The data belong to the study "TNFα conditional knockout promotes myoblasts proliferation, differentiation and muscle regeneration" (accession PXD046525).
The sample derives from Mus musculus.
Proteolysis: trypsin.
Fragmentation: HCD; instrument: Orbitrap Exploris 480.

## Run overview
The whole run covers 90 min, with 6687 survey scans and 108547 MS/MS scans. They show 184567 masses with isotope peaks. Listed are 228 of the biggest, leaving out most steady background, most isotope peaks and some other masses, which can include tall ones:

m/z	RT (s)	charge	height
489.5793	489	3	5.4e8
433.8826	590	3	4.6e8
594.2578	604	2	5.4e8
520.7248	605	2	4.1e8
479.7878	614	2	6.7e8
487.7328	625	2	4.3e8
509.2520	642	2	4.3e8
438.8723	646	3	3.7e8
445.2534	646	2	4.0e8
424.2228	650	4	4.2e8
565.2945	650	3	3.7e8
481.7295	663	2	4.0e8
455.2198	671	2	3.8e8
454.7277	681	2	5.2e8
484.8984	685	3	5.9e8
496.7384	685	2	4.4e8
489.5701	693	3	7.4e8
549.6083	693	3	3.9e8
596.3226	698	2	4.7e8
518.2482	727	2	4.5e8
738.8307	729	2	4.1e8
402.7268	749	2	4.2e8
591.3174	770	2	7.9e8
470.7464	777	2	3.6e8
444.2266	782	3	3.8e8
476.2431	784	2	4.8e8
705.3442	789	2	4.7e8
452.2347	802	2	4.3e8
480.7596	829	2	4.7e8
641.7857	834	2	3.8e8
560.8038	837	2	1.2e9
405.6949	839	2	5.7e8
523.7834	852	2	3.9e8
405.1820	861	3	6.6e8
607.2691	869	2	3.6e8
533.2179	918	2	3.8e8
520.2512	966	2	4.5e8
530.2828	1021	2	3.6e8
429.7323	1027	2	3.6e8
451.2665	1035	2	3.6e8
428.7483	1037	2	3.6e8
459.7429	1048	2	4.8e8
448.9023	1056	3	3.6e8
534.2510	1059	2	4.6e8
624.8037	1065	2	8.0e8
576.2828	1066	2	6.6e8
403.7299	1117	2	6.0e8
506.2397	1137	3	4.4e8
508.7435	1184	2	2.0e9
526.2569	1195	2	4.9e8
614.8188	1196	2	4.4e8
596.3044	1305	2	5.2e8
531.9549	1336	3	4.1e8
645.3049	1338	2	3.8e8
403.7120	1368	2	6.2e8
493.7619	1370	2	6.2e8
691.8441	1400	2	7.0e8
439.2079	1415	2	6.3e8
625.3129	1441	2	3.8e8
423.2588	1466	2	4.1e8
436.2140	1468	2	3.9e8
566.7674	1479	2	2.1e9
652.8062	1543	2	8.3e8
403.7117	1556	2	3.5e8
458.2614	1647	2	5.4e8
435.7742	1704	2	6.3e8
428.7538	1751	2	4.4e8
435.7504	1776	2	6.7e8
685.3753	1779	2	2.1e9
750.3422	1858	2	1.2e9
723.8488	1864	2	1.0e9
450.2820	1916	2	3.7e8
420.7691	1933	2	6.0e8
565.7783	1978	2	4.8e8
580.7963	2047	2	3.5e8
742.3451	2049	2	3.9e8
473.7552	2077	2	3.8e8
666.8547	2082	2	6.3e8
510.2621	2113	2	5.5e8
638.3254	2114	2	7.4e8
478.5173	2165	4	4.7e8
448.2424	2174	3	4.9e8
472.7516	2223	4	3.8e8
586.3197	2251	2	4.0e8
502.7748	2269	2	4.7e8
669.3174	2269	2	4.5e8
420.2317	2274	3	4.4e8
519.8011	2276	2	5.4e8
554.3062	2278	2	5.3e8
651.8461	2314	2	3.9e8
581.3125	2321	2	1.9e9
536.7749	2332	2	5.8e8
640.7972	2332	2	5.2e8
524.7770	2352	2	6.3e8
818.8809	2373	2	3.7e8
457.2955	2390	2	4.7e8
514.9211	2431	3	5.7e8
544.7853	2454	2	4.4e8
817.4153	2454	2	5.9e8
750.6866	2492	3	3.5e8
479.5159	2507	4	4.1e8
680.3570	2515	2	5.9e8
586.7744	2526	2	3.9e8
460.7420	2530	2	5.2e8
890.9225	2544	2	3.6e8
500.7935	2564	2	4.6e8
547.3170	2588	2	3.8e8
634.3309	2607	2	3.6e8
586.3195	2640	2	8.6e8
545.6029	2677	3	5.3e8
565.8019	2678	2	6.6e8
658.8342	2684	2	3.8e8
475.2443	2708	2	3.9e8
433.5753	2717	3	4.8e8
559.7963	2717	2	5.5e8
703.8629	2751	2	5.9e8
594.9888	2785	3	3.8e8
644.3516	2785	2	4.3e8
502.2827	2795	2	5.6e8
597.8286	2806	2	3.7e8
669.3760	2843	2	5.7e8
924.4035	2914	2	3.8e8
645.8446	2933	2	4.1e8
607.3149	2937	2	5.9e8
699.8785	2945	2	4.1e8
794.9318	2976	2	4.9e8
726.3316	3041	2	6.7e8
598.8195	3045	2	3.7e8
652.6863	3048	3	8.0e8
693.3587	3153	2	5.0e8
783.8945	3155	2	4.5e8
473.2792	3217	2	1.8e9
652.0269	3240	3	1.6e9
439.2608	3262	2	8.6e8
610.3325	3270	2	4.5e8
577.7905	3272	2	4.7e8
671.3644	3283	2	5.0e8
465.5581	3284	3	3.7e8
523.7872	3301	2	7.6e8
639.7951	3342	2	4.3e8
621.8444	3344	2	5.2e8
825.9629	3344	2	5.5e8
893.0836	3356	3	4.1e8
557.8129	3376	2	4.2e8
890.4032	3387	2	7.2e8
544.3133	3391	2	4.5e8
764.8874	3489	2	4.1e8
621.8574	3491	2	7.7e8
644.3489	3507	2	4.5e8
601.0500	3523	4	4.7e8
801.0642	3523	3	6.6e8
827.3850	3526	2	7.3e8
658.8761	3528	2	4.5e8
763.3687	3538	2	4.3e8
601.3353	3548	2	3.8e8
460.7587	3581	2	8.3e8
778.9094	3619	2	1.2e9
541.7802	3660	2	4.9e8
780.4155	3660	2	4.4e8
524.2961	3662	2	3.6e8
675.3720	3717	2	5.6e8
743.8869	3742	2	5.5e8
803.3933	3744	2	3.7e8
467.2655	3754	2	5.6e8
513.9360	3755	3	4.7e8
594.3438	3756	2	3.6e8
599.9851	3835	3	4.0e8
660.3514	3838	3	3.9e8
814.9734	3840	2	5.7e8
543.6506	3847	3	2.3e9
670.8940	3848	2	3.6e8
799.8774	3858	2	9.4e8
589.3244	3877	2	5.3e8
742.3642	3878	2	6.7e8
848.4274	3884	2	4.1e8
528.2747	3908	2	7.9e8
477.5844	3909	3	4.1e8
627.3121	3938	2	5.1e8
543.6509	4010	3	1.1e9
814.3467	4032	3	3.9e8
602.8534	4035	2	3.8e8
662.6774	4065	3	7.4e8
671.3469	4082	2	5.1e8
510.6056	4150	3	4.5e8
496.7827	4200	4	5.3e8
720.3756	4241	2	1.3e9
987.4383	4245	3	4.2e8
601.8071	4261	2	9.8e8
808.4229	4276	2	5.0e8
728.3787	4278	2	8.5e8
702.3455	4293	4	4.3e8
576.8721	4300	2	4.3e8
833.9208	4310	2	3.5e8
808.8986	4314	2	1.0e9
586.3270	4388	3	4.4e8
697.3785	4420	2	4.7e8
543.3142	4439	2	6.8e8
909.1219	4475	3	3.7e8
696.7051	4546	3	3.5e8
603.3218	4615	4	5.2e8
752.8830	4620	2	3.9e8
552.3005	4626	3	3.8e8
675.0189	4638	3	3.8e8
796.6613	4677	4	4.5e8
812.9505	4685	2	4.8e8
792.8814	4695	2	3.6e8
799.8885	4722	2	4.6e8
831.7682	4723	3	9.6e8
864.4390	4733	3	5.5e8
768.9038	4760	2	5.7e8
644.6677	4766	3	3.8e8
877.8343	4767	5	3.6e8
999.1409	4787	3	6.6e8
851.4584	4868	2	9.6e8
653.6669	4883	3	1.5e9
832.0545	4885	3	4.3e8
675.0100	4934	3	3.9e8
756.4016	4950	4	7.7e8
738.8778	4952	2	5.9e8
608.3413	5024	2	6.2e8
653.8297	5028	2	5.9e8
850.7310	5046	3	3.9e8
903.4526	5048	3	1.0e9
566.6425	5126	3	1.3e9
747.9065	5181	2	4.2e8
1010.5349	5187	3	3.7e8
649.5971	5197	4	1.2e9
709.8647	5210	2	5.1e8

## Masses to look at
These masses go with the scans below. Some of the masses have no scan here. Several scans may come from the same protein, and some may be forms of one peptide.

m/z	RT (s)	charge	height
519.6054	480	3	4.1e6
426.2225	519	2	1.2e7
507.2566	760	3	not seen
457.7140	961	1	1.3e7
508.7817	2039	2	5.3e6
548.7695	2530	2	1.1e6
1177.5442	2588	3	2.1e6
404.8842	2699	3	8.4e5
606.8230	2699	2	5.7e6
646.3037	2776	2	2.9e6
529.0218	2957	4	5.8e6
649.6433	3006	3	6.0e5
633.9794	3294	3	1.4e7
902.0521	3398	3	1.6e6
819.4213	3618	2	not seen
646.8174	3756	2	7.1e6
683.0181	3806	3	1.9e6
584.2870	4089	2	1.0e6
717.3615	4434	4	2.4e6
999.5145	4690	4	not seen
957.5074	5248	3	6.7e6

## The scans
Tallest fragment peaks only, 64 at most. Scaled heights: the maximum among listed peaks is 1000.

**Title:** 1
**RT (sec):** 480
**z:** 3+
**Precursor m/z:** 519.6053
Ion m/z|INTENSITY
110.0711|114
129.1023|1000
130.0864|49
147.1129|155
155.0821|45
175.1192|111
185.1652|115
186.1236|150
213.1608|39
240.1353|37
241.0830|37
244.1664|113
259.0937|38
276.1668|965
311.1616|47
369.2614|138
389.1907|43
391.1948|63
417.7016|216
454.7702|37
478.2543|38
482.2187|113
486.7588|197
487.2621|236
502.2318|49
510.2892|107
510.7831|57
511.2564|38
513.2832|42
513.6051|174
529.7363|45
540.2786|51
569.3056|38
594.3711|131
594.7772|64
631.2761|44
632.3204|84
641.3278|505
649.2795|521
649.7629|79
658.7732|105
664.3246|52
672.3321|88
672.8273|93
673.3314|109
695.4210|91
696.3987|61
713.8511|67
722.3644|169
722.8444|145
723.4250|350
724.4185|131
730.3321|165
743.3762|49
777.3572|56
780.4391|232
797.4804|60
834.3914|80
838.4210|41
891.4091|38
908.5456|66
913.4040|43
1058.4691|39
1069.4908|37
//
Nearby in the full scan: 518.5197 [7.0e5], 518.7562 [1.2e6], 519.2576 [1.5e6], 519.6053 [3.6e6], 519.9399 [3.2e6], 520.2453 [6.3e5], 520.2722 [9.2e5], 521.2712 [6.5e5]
Top candidate: IVRPGAEGKEEDTR (prob. 0.99)
From: Protein OS-9 (Os9, Q8K2C7)
Annotated peaks:
int. PG: 155.0821
y1: 175.1192
a2: 185.1652
int. GK: 186.1236
b2: 213.1608
int. EE-18: 241.0830
int. EE: 259.0937
y2: 276.1668
b3: 369.2614
y6(2+): 389.1907
y3: 391.1948
y7(2+): 417.7016
b9(2+): 454.7702
y8(2+): 482.2187
y4-18: 502.2318
b10-18(2+): 510.2892
b10-17(2+): 510.7831
p-18(3+): 513.6051
int. PGAEGK: 540.2786
b6: 594.3711
y11(2+): 594.7772
y5-18: 631.2761
b12-18(2+): 632.3204
b12(2+): 641.3278
y5: 649.2795
y12-17(2+): 664.3246
y12(2+): 672.8273
y12(2+)+i: 673.3314
a7: 695.4210
y13-17(2+): 713.8511
y13(2+): 722.3644
b7: 723.4250
b8: 780.4391
y7: 834.3914
b9: 908.5456

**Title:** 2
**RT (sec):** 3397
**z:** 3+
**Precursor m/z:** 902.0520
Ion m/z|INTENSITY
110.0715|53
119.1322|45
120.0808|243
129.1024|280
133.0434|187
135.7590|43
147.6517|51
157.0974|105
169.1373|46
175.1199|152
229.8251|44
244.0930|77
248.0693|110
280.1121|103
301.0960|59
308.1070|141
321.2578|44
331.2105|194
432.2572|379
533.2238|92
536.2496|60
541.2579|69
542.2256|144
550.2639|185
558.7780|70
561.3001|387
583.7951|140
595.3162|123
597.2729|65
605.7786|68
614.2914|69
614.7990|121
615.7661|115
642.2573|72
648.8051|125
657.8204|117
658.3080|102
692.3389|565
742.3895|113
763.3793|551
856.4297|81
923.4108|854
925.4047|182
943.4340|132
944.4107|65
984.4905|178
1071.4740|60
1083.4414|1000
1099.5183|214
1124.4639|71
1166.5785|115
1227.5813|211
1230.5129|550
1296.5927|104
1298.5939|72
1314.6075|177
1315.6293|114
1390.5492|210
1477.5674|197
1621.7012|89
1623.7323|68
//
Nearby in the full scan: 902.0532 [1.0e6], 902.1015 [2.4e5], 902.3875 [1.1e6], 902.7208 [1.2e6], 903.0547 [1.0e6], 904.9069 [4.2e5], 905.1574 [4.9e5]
Top candidate: GVTSLHFNQDQSC[Carbamidomethyl]FC[Carbamidomethyl]C[Carbamidomethyl]AMETGVR (prob. 0.99)
From: WD repeat domain phosphoinositide-interacting protein 4 (Wdr45, Q91VM3)
Annotated peaks:
immonium H: 110.0715
immonium F: 120.0808
a2: 129.1024
immonium C(cam): 133.0434
b2: 157.0974
y1: 175.1199
int. QD: 244.0930
int. SC[Carbamidomethyl]: 248.0693
int. C[Carbamidomethyl]F-28: 280.1121
int. C[Carbamidomethyl]F: 308.1070
y3: 331.2105
y4: 432.2572
y9-18(2+): 533.2238
b10-18(2+): 541.2579
y9(2+): 542.2256
b10(2+): 550.2639
y5: 561.3001
b6: 595.3162
b11-17(2+): 605.7786
b11(2+): 614.2914
y10(2+): 615.7661
b12-18(2+): 648.8051
b12(2+): 657.8204
y6: 692.3389
b7: 742.3895
y7: 763.3793
b8: 856.4297
y8: 923.4108
b9: 984.4905
y9: 1083.4414
b10: 1099.5183
b11: 1227.5813
y10: 1230.5129
b12-18: 1296.5927
b12: 1314.6075
y11: 1390.5492
y12: 1477.5674
b14: 1621.7012

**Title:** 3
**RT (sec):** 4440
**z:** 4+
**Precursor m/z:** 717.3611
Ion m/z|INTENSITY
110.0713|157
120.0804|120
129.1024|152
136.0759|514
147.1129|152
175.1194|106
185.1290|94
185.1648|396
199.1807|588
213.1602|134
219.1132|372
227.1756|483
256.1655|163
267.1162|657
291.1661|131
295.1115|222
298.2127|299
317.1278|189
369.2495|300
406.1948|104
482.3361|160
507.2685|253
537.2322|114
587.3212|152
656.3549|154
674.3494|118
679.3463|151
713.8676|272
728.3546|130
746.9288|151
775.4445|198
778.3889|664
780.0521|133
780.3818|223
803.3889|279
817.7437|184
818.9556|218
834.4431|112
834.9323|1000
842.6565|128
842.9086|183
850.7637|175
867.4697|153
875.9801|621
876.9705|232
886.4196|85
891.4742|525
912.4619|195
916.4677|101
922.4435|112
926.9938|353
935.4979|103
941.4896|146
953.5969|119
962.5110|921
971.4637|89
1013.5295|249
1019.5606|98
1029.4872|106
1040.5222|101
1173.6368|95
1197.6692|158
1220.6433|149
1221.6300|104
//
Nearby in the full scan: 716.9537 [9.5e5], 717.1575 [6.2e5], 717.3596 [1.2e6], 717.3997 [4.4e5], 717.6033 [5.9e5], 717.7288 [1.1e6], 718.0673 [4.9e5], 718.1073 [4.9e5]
Top candidate: MGQVLAGMHDQDLIHGDLTTSNMLLR (prob. 0.90)
From: EKC/KEOPS complex subunit Tp53rkb (Tp53rkb, Q99PW4)
Annotated peaks:
immonium H: 110.0713
y1: 175.1194
b3: 317.1278
y12(2+): 679.3463
y21(3+): 780.0521
y21(3+)+i: 780.3818
y22(3+): 817.7437
y7: 834.4431
y23(3+): 850.7637
y25(3+): 912.4619
y8: 935.4979
y11: 1220.6433

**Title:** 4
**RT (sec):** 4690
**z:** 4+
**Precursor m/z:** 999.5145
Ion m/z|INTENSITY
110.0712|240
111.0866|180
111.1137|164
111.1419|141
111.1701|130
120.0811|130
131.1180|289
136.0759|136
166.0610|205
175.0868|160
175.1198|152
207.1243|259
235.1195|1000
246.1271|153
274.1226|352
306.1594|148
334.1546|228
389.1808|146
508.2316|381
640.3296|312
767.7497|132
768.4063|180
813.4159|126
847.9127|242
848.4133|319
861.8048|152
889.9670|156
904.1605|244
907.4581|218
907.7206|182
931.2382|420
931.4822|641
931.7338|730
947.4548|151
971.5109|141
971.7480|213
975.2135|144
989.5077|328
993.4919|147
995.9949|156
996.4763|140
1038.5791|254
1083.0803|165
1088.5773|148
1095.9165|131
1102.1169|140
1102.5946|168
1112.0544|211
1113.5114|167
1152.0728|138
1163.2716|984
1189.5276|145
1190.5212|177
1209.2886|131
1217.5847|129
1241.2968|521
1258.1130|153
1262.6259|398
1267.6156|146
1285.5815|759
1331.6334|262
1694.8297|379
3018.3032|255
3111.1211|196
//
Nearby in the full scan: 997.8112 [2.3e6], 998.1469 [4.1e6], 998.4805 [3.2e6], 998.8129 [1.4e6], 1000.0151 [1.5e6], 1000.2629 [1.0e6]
Top candidate: LC[Carbamidomethyl]PHPLLRPPASAAPQAILC[Carbamidomethyl]HPALQPDEYMAYLQR (prob. 0.60); alternatively none of these (prob. 0.40)
From: Protein OS-9 (Os9, Q8K2C7), if the peptide is right
Annotated peaks:
immonium H: 110.0712
immonium Y: 136.0759
y1: 175.1198
a2: 246.1271
b2: 274.1226
int. HPA: 306.1594
b4: 508.2316
b21(3+): 767.7497
y14(2+): 847.9127
y14(2+)+i: 848.4133
b25(3+): 904.1605
y33(4+): 931.2382
y33(4+)+i: 931.4822
y33(4+)+2i: 931.7338
y16(2+): 996.4763
y31(3+): 1163.2716
y33(3+): 1241.2968
y10: 1285.5815
y14: 1694.8297

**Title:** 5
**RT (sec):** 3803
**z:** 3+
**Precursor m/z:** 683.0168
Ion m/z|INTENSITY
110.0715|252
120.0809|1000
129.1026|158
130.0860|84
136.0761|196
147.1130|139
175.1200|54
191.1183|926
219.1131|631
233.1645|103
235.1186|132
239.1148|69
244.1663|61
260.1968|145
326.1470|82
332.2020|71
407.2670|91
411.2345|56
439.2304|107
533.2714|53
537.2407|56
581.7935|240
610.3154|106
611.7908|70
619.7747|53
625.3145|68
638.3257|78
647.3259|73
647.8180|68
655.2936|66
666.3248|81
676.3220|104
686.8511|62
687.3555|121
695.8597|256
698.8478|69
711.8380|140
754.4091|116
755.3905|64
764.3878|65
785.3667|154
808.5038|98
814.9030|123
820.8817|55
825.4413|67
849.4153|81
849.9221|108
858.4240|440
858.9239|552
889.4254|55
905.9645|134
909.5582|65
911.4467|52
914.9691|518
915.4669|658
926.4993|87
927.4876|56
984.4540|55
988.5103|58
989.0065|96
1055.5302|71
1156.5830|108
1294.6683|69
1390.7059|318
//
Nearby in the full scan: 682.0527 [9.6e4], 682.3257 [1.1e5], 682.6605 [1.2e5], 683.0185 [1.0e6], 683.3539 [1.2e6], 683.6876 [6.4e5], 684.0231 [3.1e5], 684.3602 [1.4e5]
Top candidate: AFLSTHPHTETAFEAFLK (prob. 0.99)
From: EKC/KEOPS complex subunit Tp53rkb (Tp53rkb, Q99PW4)
Annotated peaks:
immonium H: 110.0715
immonium F: 120.0809
y1-18: 129.1026
y1-17: 130.0860
y1: 147.1130
a2: 191.1183
b2: 219.1131
int. HP: 235.1186
int. TH: 239.1148
y2: 260.1968
int. STH: 326.1470
b3: 332.2020
y3: 407.2670
int. LSTH: 439.2304
y16(3+): 610.3154
b11(2+): 611.7908
y11-18(2+): 638.3257
b12(2+): 647.3259
y12-18(2+): 686.8511
y12(2+): 695.8597
b13-18(2+): 711.8380
y6: 754.4091
y13-18(2+): 755.3905
y13(2+): 764.3878
b14(2+): 785.3667
y14(2+): 814.9030
b15(2+): 820.8817
y7: 825.4413
y15-18(2+): 849.4153
y15-17(2+): 849.9221
y15(2+): 858.4240
y15(2+)+i: 858.9239
y16-18(2+): 905.9645
y16(2+): 914.9691
y16(2+)+i: 915.4669
y8: 926.4993
y17(2+): 988.5103
y17(2+)+i: 989.0065
y9: 1055.5302
y10: 1156.5830
y12: 1390.7059

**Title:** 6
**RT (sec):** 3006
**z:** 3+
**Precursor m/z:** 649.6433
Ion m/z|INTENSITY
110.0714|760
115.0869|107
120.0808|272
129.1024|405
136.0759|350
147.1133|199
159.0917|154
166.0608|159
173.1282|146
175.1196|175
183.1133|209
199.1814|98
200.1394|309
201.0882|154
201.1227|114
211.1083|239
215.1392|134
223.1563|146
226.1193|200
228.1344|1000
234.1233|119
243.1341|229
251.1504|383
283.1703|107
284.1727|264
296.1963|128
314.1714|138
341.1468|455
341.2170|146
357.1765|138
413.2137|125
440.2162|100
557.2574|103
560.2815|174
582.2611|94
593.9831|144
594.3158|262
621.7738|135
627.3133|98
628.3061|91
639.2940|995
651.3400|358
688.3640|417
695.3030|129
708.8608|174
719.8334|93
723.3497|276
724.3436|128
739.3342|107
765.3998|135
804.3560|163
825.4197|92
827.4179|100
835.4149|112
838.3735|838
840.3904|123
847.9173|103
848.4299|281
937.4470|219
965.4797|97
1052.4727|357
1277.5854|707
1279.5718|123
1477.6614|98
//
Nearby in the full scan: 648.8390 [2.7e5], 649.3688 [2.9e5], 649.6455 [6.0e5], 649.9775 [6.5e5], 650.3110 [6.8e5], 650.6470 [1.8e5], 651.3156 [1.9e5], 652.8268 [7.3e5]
Top candidate: INLEAEPQDVN[Deamidated]YFEHK (prob. 0.98)
From: PDZ and LIM domain protein 3 (Pdlim3, A0A1B0GSX6)
Annotated peaks:
immonium H: 110.0714
immonium F: 120.0808
y1-18: 129.1024
immonium Y: 136.0759
y1: 147.1133
a2: 200.1394
int. EA: 201.0882
b2-17: 211.1083
int. LE-28: 215.1392
int. PQ: 226.1193
b2: 228.1344
int. LE: 243.1341
y2: 284.1727
int. LEA: 314.1714
int. PQD: 341.1468
b3: 341.2170
int. NLE: 357.1765
y3: 413.2137
int. PQDV: 440.2162
y4: 560.2815
y9-17(2+): 582.2611
y10(2+): 639.2940
y11-17(2+): 695.3030
y5: 723.3497
y12(2+): 739.3342
y6: 838.3735
y7: 937.4470
y8: 1052.4727
y10: 1277.5854
y12: 1477.6614

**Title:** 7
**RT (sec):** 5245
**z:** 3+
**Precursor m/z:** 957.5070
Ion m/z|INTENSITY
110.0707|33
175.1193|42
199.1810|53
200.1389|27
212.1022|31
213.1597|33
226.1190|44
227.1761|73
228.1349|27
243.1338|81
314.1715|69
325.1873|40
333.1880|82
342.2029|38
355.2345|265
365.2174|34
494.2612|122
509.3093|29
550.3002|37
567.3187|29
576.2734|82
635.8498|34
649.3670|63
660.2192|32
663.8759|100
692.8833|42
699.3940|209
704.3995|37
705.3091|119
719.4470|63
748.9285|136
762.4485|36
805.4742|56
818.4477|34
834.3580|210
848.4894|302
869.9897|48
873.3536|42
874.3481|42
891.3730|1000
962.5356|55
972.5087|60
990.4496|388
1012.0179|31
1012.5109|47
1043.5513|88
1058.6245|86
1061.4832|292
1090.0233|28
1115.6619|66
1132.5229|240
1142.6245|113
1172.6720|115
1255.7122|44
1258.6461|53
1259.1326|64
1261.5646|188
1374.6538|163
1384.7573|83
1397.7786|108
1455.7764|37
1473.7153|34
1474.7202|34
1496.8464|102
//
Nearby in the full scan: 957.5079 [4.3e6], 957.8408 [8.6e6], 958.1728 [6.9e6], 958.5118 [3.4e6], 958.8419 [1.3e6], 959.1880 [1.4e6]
Top candidate: LLQPGPLEPLGGPGAVLEAAVGEENEGTR (prob. 0.99)
From: Sorting nexin-4 (Snx4, Q91YJ2)
Annotated peaks:
y1: 175.1193
a2: 199.1810
int. GGP: 212.1022
int. VL: 213.1597
int. QP: 226.1190
b2: 227.1761
int. LGG: 228.1349
int. LE: 243.1338
int. LEA: 314.1715
int. PLGG: 325.1873
y3: 333.1880
int. VLE: 342.2029
b3: 355.2345
int. PGPL: 365.2174
int. PGPLE: 494.2612
b5: 509.3093
y5: 576.2734
y6: 705.3091
b7: 719.4470
y7: 834.3580
b8: 848.4894
y8-17: 874.3481
y8: 891.3730
y9: 990.4496
y21(2+): 1012.0179
y21(2+)+i: 1012.5109
b10: 1058.6245
y10: 1061.4832
y11: 1132.5229
b12: 1172.6720
y26(2+): 1258.6461
y12: 1261.5646
y13: 1374.6538
b15: 1397.7786
y14: 1473.7153
y14+i: 1474.7202
b16: 1496.8464

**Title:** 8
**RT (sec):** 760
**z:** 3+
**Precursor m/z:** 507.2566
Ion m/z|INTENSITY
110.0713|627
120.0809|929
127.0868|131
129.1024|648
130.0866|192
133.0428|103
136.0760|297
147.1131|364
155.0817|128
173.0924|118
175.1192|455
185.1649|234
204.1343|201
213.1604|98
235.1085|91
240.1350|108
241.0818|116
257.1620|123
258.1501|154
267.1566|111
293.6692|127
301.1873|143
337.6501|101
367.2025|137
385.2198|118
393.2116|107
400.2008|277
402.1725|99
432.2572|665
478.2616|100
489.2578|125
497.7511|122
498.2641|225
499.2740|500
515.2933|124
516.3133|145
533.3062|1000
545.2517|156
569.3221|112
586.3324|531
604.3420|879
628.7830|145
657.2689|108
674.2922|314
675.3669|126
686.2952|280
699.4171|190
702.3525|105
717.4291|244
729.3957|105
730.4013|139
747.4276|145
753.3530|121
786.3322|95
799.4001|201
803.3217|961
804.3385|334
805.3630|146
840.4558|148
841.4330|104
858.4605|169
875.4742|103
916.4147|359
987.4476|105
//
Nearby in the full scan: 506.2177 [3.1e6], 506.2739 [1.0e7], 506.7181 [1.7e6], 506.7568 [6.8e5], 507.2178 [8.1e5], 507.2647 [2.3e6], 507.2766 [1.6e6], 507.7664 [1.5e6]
Top candidate: KQQC[Carbamidomethyl]EELATGTVR (prob. 0.99)
From: Sorting nexin-4 (Snx4, Q91YJ2)
Annotated peaks:
b2-18(2+): 120.0809
immonium C(cam): 133.0428
int. AT-18: 155.0817
int. AT: 173.0924
y1: 175.1192
b2-17: 240.1350
b2: 257.1620
y5-18(2+): 258.1501
y5(2+): 267.1566
y6-18(2+): 293.6692
b5(2+): 337.6501
b3: 385.2198
b6(2+): 402.1725
y4: 432.2572
y5-18: 515.2933
y5: 533.3062
b4: 545.2517
y6-18: 586.3324
y6: 604.3420
b5-17: 657.2689
b5: 674.2922
y7-18: 699.4171
y7: 717.4291
b7: 916.4147
b8: 987.4476

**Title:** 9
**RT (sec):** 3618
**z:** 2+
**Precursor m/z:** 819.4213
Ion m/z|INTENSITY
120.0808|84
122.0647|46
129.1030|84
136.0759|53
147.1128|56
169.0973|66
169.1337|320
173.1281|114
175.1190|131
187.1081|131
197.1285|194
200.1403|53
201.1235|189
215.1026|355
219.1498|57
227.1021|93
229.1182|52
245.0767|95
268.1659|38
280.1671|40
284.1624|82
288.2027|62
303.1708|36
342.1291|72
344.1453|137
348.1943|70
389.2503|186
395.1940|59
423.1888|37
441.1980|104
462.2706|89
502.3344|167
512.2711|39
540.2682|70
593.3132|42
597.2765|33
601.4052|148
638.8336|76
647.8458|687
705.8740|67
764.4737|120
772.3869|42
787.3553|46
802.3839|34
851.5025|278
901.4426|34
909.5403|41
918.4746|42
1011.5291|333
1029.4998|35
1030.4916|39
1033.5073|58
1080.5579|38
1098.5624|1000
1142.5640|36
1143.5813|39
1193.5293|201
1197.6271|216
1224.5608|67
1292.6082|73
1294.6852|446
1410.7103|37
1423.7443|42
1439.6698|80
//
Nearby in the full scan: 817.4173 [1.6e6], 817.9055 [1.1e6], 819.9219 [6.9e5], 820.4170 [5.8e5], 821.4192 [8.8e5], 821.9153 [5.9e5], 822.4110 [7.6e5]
Top candidate: VDEPVSC[Carbamidomethyl]SYVLTIR (prob. 0.90)
From: Protein OS-9 (Os9, Q8K2C7)
Annotated peaks:
immonium Y: 136.0759
int. PV-28: 169.1337
y1: 175.1190
a2: 187.1081
int. PV: 197.1285
b2: 215.1026
int. EP: 227.1021
int. DE: 245.0767
int. PVS: 284.1624
y2: 288.2027
int. DEP: 342.1291
b3: 344.1453
y3: 389.2503
b4-18: 423.1888
b4: 441.1980
y4: 502.3344
a5: 512.2711
b5: 540.2682
y5: 601.4052
y11-18(2+): 638.8336
y11(2+): 647.8458
y6: 764.4737
y7: 851.5025
y8: 1011.5291
y9-18: 1080.5579
y9: 1098.5624
y10: 1197.6271
y11: 1294.6852
Probable co-eluting peptide: TVFVC[Carbamidomethyl]DEDATLELK/2 at m/z 820.40, with y1 147.1128, b2 201.1235, b3 348.1943, y8 918.4746, y9 1033.5073, y10 1193.5293, y11 1292.6082, y12 1439.6698

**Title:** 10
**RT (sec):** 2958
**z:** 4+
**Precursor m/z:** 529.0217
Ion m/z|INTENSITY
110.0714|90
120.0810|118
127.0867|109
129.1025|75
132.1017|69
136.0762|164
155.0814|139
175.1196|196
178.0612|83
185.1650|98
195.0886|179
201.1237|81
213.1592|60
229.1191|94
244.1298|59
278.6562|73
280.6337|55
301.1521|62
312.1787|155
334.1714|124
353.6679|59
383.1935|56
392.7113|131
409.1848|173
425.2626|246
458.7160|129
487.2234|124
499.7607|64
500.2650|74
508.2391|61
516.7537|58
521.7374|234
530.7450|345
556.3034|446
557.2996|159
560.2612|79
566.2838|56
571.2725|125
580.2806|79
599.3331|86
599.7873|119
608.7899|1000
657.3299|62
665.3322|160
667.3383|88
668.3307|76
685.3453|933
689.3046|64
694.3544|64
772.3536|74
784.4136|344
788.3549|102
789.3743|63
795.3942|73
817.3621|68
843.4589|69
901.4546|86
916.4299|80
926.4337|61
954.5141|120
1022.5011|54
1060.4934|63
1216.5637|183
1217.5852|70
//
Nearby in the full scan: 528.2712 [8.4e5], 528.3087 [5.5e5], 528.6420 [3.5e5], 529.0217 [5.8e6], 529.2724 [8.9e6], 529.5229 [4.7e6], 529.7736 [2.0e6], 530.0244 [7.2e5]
Top candidate: GHLDHEQVGSVGLVEMLHR (prob. 0.99)
From: WD repeat domain phosphoinositide-interacting protein 4 (Wdr45, Q91VM3)
Annotated peaks:
immonium H: 110.0714
y1: 175.1196
int. LV-28: 185.1650
b2: 195.0886
int. LV: 213.1592
y5(3+): 229.1191
int. VGS: 244.1298
y4(2+): 278.6562
b5(2+): 280.6337
int. GSVG: 301.1521
y2: 312.1787
y5-18(2+): 334.1714
y6(2+): 392.7113
b7(2+): 409.1848
y3: 425.2626
b8(2+): 458.7160
b9(2+): 487.2234
b10-18(2+): 521.7374
b10(2+): 530.7450
y4: 556.3034
b5: 560.2612
b11-18(2+): 571.2725
b11(2+): 580.2806
y11(2+): 599.3331
b12-18(2+): 599.7873
b12(2+): 608.7899
b13(2+): 665.3322
y5-18: 667.3383
y5: 685.3453
b6: 689.3046
y6: 784.4136
b7: 817.3621
b17(2+): 901.4546
b8: 916.4299
y8: 954.5141
b10: 1060.4934
b12: 1216.5637

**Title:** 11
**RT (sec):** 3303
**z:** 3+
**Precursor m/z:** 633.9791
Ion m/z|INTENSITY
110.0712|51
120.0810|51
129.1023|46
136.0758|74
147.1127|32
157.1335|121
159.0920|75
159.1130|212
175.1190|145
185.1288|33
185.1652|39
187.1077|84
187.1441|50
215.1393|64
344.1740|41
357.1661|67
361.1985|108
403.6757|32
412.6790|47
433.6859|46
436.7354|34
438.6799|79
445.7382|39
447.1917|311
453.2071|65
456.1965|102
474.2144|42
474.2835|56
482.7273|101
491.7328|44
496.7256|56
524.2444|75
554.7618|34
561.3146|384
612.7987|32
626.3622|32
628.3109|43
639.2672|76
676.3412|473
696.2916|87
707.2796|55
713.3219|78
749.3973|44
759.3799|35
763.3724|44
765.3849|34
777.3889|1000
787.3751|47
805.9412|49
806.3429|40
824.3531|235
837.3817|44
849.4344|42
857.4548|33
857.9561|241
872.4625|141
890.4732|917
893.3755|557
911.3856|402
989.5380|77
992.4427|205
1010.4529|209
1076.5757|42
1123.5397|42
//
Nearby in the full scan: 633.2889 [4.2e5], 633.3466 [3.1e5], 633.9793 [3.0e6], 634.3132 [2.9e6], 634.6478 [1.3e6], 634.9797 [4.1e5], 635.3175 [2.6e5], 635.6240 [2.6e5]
Top candidate: SVEHADGQSVLTDSLWR (prob. 0.99)
From: Sorting nexin-4 (Snx4, Q91YJ2)
Annotated peaks:
immonium H: 110.0712
immonium W: 159.0920
a2: 159.1130
y1: 175.1190
b2: 187.1077
int. LT-28: 187.1441
int. LT: 215.1393
y2-17: 344.1740
y2: 361.1985
b8-18(2+): 403.6757
b8(2+): 412.6790
y7-18(2+): 436.7354
y7(2+): 445.7382
b9-18(2+): 447.1917
b4: 453.2071
b9(2+): 456.1965
y3: 474.2835
b10-18(2+): 496.7256
b5: 524.2444
y4: 561.3146
b12(2+): 612.7987
b6: 639.2672
y5: 676.3412
b7: 696.2916
y6-18: 759.3799
y6: 777.3889
b8-18: 806.3429
b8: 824.3531
y7-18: 872.4625
y7: 890.4732
b9-18: 893.3755
b9: 911.3856
y8: 989.5380
b10-18: 992.4427
b10: 1010.4529
y9: 1076.5757
b11: 1123.5397

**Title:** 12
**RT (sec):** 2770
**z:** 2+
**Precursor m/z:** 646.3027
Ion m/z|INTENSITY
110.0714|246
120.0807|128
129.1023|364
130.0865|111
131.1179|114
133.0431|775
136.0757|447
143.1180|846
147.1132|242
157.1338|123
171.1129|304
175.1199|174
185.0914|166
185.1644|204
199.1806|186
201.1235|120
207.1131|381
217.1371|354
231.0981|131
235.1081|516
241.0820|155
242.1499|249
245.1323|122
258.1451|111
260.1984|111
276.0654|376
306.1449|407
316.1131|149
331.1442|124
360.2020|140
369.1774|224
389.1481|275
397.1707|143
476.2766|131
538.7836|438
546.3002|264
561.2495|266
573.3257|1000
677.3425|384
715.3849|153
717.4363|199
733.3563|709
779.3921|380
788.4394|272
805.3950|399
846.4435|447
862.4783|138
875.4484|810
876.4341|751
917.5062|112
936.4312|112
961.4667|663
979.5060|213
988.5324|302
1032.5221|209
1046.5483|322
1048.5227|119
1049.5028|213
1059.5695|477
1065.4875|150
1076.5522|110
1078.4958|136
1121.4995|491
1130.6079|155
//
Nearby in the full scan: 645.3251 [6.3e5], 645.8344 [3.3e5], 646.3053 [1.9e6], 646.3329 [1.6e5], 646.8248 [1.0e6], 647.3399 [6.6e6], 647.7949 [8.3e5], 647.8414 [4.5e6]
Top candidate: GLC[Carbamidomethyl]DLC[Carbamidomethyl]PSLEK (prob. 0.99)
From: WD repeat domain phosphoinositide-interacting protein 4 (Wdr45, Q91VM3)
Annotated peaks:
y1-18: 129.1023
y1-17: 130.0865
immonium C(cam): 133.0431
a2: 143.1180
y1: 147.1132
b2: 171.1129
y2-18: 258.1451
b3: 331.1442
int. LC[Carbamidomethyl]D: 389.1481
y4: 476.2766
y9(2+): 561.2495
y5: 573.3257
y6: 733.3563
y7: 846.4435
y8: 961.4667
y9: 1121.4995

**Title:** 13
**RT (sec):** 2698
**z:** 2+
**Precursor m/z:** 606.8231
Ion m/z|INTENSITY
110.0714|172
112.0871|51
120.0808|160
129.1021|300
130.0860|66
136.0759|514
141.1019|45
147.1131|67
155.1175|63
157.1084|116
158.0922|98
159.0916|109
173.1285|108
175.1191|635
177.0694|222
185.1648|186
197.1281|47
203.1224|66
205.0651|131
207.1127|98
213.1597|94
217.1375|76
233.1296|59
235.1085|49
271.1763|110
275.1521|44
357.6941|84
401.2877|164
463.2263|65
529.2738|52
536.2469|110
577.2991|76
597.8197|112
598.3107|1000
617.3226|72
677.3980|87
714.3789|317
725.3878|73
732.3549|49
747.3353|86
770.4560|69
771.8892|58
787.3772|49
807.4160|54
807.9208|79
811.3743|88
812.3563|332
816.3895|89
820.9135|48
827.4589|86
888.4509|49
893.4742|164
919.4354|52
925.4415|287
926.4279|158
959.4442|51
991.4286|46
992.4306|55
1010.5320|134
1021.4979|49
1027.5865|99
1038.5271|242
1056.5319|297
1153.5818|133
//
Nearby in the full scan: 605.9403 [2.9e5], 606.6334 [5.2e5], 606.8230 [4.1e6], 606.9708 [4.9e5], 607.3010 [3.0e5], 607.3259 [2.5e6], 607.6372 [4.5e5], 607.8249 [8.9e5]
Top candidate: RYSEFELLR (prob. 0.99)
From: Sorting nexin-4 (Snx4, Q91YJ2)
Annotated peaks:
immonium R-17: 112.0871
immonium F: 120.0808
immonium Y: 136.0759
y1-18: 157.1084
y1-17: 158.0922
y1: 175.1191
y2-17: 271.1763
y3: 401.2877
b7(2+): 463.2263
b4: 536.2469
p-18(2+): 597.8197
p-17(2+): 598.3107
y5: 677.3980
b6: 812.3563
y7: 893.4742
b7: 925.4415
a8: 1010.5320
b8-17: 1021.4979
b8: 1038.5271
y8: 1056.5319

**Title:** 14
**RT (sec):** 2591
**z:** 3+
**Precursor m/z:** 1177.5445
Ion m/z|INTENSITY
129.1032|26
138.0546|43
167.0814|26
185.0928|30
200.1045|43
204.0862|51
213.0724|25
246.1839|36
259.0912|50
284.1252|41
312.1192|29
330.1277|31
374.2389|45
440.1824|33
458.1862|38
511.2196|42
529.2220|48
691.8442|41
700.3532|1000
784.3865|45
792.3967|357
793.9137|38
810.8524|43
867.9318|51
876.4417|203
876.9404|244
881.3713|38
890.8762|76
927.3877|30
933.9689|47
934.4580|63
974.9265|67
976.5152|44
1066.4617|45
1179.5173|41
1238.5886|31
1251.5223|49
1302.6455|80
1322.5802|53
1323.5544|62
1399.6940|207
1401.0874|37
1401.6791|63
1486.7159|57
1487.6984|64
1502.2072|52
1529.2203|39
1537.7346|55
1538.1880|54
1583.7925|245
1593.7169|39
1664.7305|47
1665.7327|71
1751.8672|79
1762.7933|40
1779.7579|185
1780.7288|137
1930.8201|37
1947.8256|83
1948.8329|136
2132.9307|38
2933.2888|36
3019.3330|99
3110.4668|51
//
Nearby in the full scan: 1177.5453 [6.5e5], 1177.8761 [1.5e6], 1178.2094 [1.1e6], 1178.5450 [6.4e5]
Top candidate: EEAQAGEQDLNHEAAADPAPSPPNDFQNNVQVK (prob. 0.90)
From: Protein OS-9 (Os9, Q8K2C7)
Annotated peaks:
y1-18: 129.1032
int. PS-18: 167.0814
int. PS: 185.0928
int. AQ: 200.1045
y2: 246.1839
b2: 259.0912
int. ADP: 284.1252
b3-18: 312.1192
b3: 330.1277
y3: 374.2389
b4-18: 440.1824
b4: 458.1862
b5-18: 511.2196
b5: 529.2220
y12-17(2+): 691.8442
y12(2+): 700.3532
y14(2+): 792.3967
y16-17(2+): 867.9318
y16(2+): 876.4417
y16(2+)+i: 876.9404
b17-18(2+): 881.3713
y17(2+): 933.9689
y8: 976.5152
b21(2+): 1066.4617
y11: 1302.6455
b12: 1322.5802
y12: 1399.6940
y13: 1486.7159
y14: 1583.7925
b16: 1664.7305
b16+i: 1665.7327
y16: 1751.8672
b17: 1779.7579
b19-17: 1930.8201
b19: 1947.8256
b19+i: 1948.8329

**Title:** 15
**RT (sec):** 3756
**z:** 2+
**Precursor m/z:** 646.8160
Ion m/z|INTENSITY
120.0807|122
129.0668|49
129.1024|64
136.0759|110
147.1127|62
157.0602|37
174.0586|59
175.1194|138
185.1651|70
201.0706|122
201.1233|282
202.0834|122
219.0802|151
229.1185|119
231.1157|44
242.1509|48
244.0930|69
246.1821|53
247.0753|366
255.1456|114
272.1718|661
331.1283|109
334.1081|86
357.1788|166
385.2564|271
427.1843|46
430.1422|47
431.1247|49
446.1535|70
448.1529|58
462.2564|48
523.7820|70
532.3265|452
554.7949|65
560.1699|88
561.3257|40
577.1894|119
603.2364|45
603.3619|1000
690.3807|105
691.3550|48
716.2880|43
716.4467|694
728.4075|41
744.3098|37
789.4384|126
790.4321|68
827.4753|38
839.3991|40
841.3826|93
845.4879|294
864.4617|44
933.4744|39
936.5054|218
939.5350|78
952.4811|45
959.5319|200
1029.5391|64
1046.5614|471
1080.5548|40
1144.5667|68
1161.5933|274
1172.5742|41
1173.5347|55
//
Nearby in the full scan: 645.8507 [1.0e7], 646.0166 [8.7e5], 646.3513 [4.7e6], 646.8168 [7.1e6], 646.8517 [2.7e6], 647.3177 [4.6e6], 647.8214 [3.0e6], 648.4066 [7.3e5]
Top candidate: MDSNELAFIPR (prob. 0.90)
From: Immunoglobulin superfamily containing leucine-rich repeat protein (Islr, Q6GU68)
Annotated peaks:
immonium F: 120.0807
y1: 175.1194
int. SN: 202.0834
a2: 219.0802
int. NE: 244.0930
b2: 247.0753
y2-17: 255.1456
y2: 272.1718
int. SNE: 331.1283
b3: 334.1081
int. NEL: 357.1788
y3: 385.2564
b4-18: 430.1422
b4-17: 431.1247
int. DSNE: 446.1535
b4: 448.1529
y9(2+): 523.7820
y4: 532.3265
b5-17: 560.1699
b5: 577.1894
y5: 603.3619
y6: 716.4467
y7-18: 827.4753
y7: 845.4879
y8: 959.5319
y9-17: 1029.5391
y9: 1046.5614
y10-17: 1144.5667
y10: 1161.5933

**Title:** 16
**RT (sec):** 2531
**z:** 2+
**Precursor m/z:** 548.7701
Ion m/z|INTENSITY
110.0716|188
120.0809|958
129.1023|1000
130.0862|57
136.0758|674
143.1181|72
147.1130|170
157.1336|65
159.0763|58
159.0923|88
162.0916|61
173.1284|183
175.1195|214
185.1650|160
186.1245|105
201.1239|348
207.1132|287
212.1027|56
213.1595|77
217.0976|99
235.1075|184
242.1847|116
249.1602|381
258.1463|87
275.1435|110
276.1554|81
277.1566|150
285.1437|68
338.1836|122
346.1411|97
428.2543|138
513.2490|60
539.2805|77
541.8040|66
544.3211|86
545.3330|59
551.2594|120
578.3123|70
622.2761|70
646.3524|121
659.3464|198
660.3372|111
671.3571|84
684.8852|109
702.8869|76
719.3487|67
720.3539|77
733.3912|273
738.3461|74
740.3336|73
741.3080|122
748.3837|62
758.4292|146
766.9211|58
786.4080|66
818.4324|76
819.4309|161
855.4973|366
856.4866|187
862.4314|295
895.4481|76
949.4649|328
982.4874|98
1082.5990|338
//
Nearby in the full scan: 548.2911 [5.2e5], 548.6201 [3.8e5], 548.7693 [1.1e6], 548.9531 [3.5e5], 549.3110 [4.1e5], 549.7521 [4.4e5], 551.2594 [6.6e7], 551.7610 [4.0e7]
Top candidate: FSEWSAIEK (prob. 0.99)
From: Sorting nexin-4 (Snx4, Q91YJ2)
Annotated peaks:
immonium F: 120.0809
y1-18: 129.1023
y1-17: 130.0862
y1: 147.1130
immonium W: 159.0923
a2: 207.1132
b2-18: 217.0976
b2: 235.1075
y2-18: 258.1463
y2: 276.1554
b3-18: 346.1411
y6: 733.3912
y7: 862.4314
y8: 949.4649

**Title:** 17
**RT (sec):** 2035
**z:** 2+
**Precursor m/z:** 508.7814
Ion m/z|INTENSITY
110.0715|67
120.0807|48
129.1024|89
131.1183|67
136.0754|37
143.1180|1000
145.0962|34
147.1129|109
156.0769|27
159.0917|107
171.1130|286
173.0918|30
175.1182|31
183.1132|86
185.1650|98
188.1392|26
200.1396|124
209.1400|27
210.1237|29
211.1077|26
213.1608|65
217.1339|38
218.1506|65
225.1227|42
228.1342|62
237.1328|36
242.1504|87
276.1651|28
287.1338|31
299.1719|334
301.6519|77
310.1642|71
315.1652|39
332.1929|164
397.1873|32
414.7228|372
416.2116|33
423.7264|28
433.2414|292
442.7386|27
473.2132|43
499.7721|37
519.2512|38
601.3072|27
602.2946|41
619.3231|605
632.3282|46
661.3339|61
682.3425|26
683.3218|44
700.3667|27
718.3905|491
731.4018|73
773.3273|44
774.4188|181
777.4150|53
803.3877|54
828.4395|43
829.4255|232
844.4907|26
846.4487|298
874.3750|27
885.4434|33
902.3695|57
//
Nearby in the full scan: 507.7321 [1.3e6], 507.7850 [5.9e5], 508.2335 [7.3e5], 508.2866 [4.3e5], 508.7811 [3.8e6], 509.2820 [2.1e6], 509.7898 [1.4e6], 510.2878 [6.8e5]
Top candidate: GIQVWTNAK (prob. 0.99)
From: Sorting nexin-4 (Snx4, Q91YJ2)
Annotated peaks:
y1-18: 129.1024
a2: 143.1180
y1: 147.1129
immonium W: 159.0917
b2: 171.1130
y2-18: 200.1396
y2: 218.1506
int. QV: 228.1342
int. IQ: 242.1504
int. TNA: 287.1338
b3: 299.1719
y5-17(2+): 301.6519
y5(2+): 310.1642
y3-17: 315.1652
y3: 332.1929
y7-18(2+): 414.7228
y4-17: 416.2116
y7(2+): 423.7264
y4: 433.2414
int. WTNA: 473.2132
p-18(2+): 499.7721
y5-18: 601.3072
y5-17: 602.2946
y5: 619.3231
y6: 718.3905
y7-18: 828.4395
y7-17: 829.4255
y7: 846.4487

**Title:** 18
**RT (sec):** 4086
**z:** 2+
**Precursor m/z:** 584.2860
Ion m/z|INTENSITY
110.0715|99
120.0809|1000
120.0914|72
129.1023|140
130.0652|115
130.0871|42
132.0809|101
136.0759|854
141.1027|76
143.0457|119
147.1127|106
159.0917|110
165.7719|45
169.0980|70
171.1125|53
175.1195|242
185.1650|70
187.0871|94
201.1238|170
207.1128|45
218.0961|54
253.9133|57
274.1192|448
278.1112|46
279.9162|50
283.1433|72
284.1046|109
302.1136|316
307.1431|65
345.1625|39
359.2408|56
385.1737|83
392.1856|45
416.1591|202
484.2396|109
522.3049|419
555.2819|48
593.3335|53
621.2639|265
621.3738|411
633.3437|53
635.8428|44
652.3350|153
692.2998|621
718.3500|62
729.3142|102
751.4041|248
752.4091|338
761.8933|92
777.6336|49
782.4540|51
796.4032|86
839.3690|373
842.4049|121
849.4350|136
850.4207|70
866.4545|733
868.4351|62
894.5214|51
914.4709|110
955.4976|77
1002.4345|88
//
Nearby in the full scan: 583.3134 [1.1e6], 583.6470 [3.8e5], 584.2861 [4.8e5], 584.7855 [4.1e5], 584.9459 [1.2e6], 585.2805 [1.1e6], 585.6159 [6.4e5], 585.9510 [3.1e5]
Top candidate: DWNMVYLAR (prob. 0.99)
From: Peptide-N(4)-(N-acetyl-beta-glucosaminyl)asparagine amidase (Ngly1, Q9JI78)
Annotated peaks:
immonium Y: 136.0759
immonium W: 159.0917
y1: 175.1195
a2: 274.1192
b2-18: 284.1046
b2: 302.1136
int. NMV: 345.1625
y3: 359.2408
b3: 416.1591
y4: 522.3049
y5: 621.3738
y6: 752.4091
y7-17: 849.4350
y7: 866.4545

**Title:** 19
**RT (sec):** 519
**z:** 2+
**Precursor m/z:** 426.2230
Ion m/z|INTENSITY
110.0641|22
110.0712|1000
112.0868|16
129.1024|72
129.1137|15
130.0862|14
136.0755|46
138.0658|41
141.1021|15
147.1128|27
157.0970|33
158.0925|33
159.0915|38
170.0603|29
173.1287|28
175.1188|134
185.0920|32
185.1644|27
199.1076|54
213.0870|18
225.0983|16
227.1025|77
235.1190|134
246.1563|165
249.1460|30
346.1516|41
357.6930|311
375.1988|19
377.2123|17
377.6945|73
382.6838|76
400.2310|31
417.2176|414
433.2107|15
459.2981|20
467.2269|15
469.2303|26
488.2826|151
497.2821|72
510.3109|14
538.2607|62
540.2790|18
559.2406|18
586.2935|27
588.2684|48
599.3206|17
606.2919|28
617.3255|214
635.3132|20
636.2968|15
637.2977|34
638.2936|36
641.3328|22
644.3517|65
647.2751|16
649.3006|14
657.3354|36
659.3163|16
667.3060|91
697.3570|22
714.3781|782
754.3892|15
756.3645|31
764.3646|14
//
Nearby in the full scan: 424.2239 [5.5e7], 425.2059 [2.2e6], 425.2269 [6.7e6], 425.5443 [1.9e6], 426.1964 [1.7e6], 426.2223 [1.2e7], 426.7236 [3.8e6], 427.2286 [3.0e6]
Top candidate: HPELEAR (prob. 0.99)
From: EKC/KEOPS complex subunit Tp53rkb (Tp53rkb, Q99PW4)
Annotated peaks:
immonium H: 110.0712
immonium R-17: 112.0868
immonium R: 129.1137
y1-17: 158.0925
y1: 175.1188
int. PE-28: 199.1076
int. PE: 227.1025
b2: 235.1190
y2: 246.1563
b3-18: 346.1516
y6(2+): 357.6930
y3: 375.1988
p-18(2+): 417.2176
int. PELE: 469.2303
y4: 488.2826
y5-18: 599.3206
b5: 606.2919
y5: 617.3255
b6-18: 659.3163
y6-17: 697.3570
y6: 714.3781

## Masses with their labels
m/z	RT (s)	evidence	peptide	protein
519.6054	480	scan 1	IVRPGAEGKEEDTR	Os9
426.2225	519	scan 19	HPELEAR	Tp53rkb
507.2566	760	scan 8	KQQC[Carbamidomethyl]EELATGTVR	Snx4
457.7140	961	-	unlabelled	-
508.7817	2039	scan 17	GIQVWTNAK	Snx4
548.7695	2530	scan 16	FSEWSAIEK	Snx4
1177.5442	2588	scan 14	EEAQAGEQDLNHEAAADPAPSPPNDFQNNVQVK	Os9
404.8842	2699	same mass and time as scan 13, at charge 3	RYSEFELLR	Snx4
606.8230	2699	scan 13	RYSEFELLR	Snx4
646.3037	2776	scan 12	GLC[Carbamidomethyl]DLC[Carbamidomethyl]PSLEK	Wdr45
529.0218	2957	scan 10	GHLDHEQVGSVGLVEMLHR	Wdr45
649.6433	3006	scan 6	INLEAEPQDVN[Deamidated]YFEHK	Pdlim3
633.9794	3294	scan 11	SVEHADGQSVLTDSLWR	Snx4
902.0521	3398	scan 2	GVTSLHFNQDQSC[Carbamidomethyl]FC[Carbamidomethyl]C[Carbamidomethyl]AMETGVR	Wdr45
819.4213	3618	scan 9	VDEPVSC[Carbamidomethyl]SYVLTIR	Os9
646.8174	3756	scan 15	MDSNELAFIPR	Islr
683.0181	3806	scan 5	AFLSTHPHTETAFEAFLK	Tp53rkb
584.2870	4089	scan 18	DWNMVYLAR	Ngly1
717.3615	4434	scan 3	MGQVLAGMHDQDLIHGDLTTSNMLLR	Tp53rkb
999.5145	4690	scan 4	LC[Carbamidomethyl]PHPLLRPPASAAPQAILC[Carbamidomethyl]HPALQPDEYMAYLQR (uncertain)	Os9, if the peptide is right
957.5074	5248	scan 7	LLQPGPLEPLGGPGAVLEAAVGEENEGTR	Snx4

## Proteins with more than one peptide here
- Scans 1, 9 and 14: 3 peptides of Protein OS-9 (Os9, Q8K2C7). These scans cover residues 210-223, 324-356 and 600-613 of its 672 residues. Scan 4 may belong here too.
- Scans 2, 10 and 12: 3 peptides of WD repeat domain phosphoinositide-interacting protein 4 (Wdr45, Q91VM3). These scans cover residues 8-30, 41-59 and 146-156 of its 360 residues.
- Scans 3, 5 and 19: 3 peptides of EKC/KEOPS complex subunit Tp53rkb (Tp53rkb, Q99PW4). These scans cover residues 60-66, 137-162 and 197-214 of its 244 residues.
- Scans 7, 8, 11, 13, 16 and 17: 6 peptides of Sorting nexin-4 (Snx4, Q91YJ2). These scans cover residues 11-39, 89-114, 262-270, 339-351 and 436-444 of its 450 residues.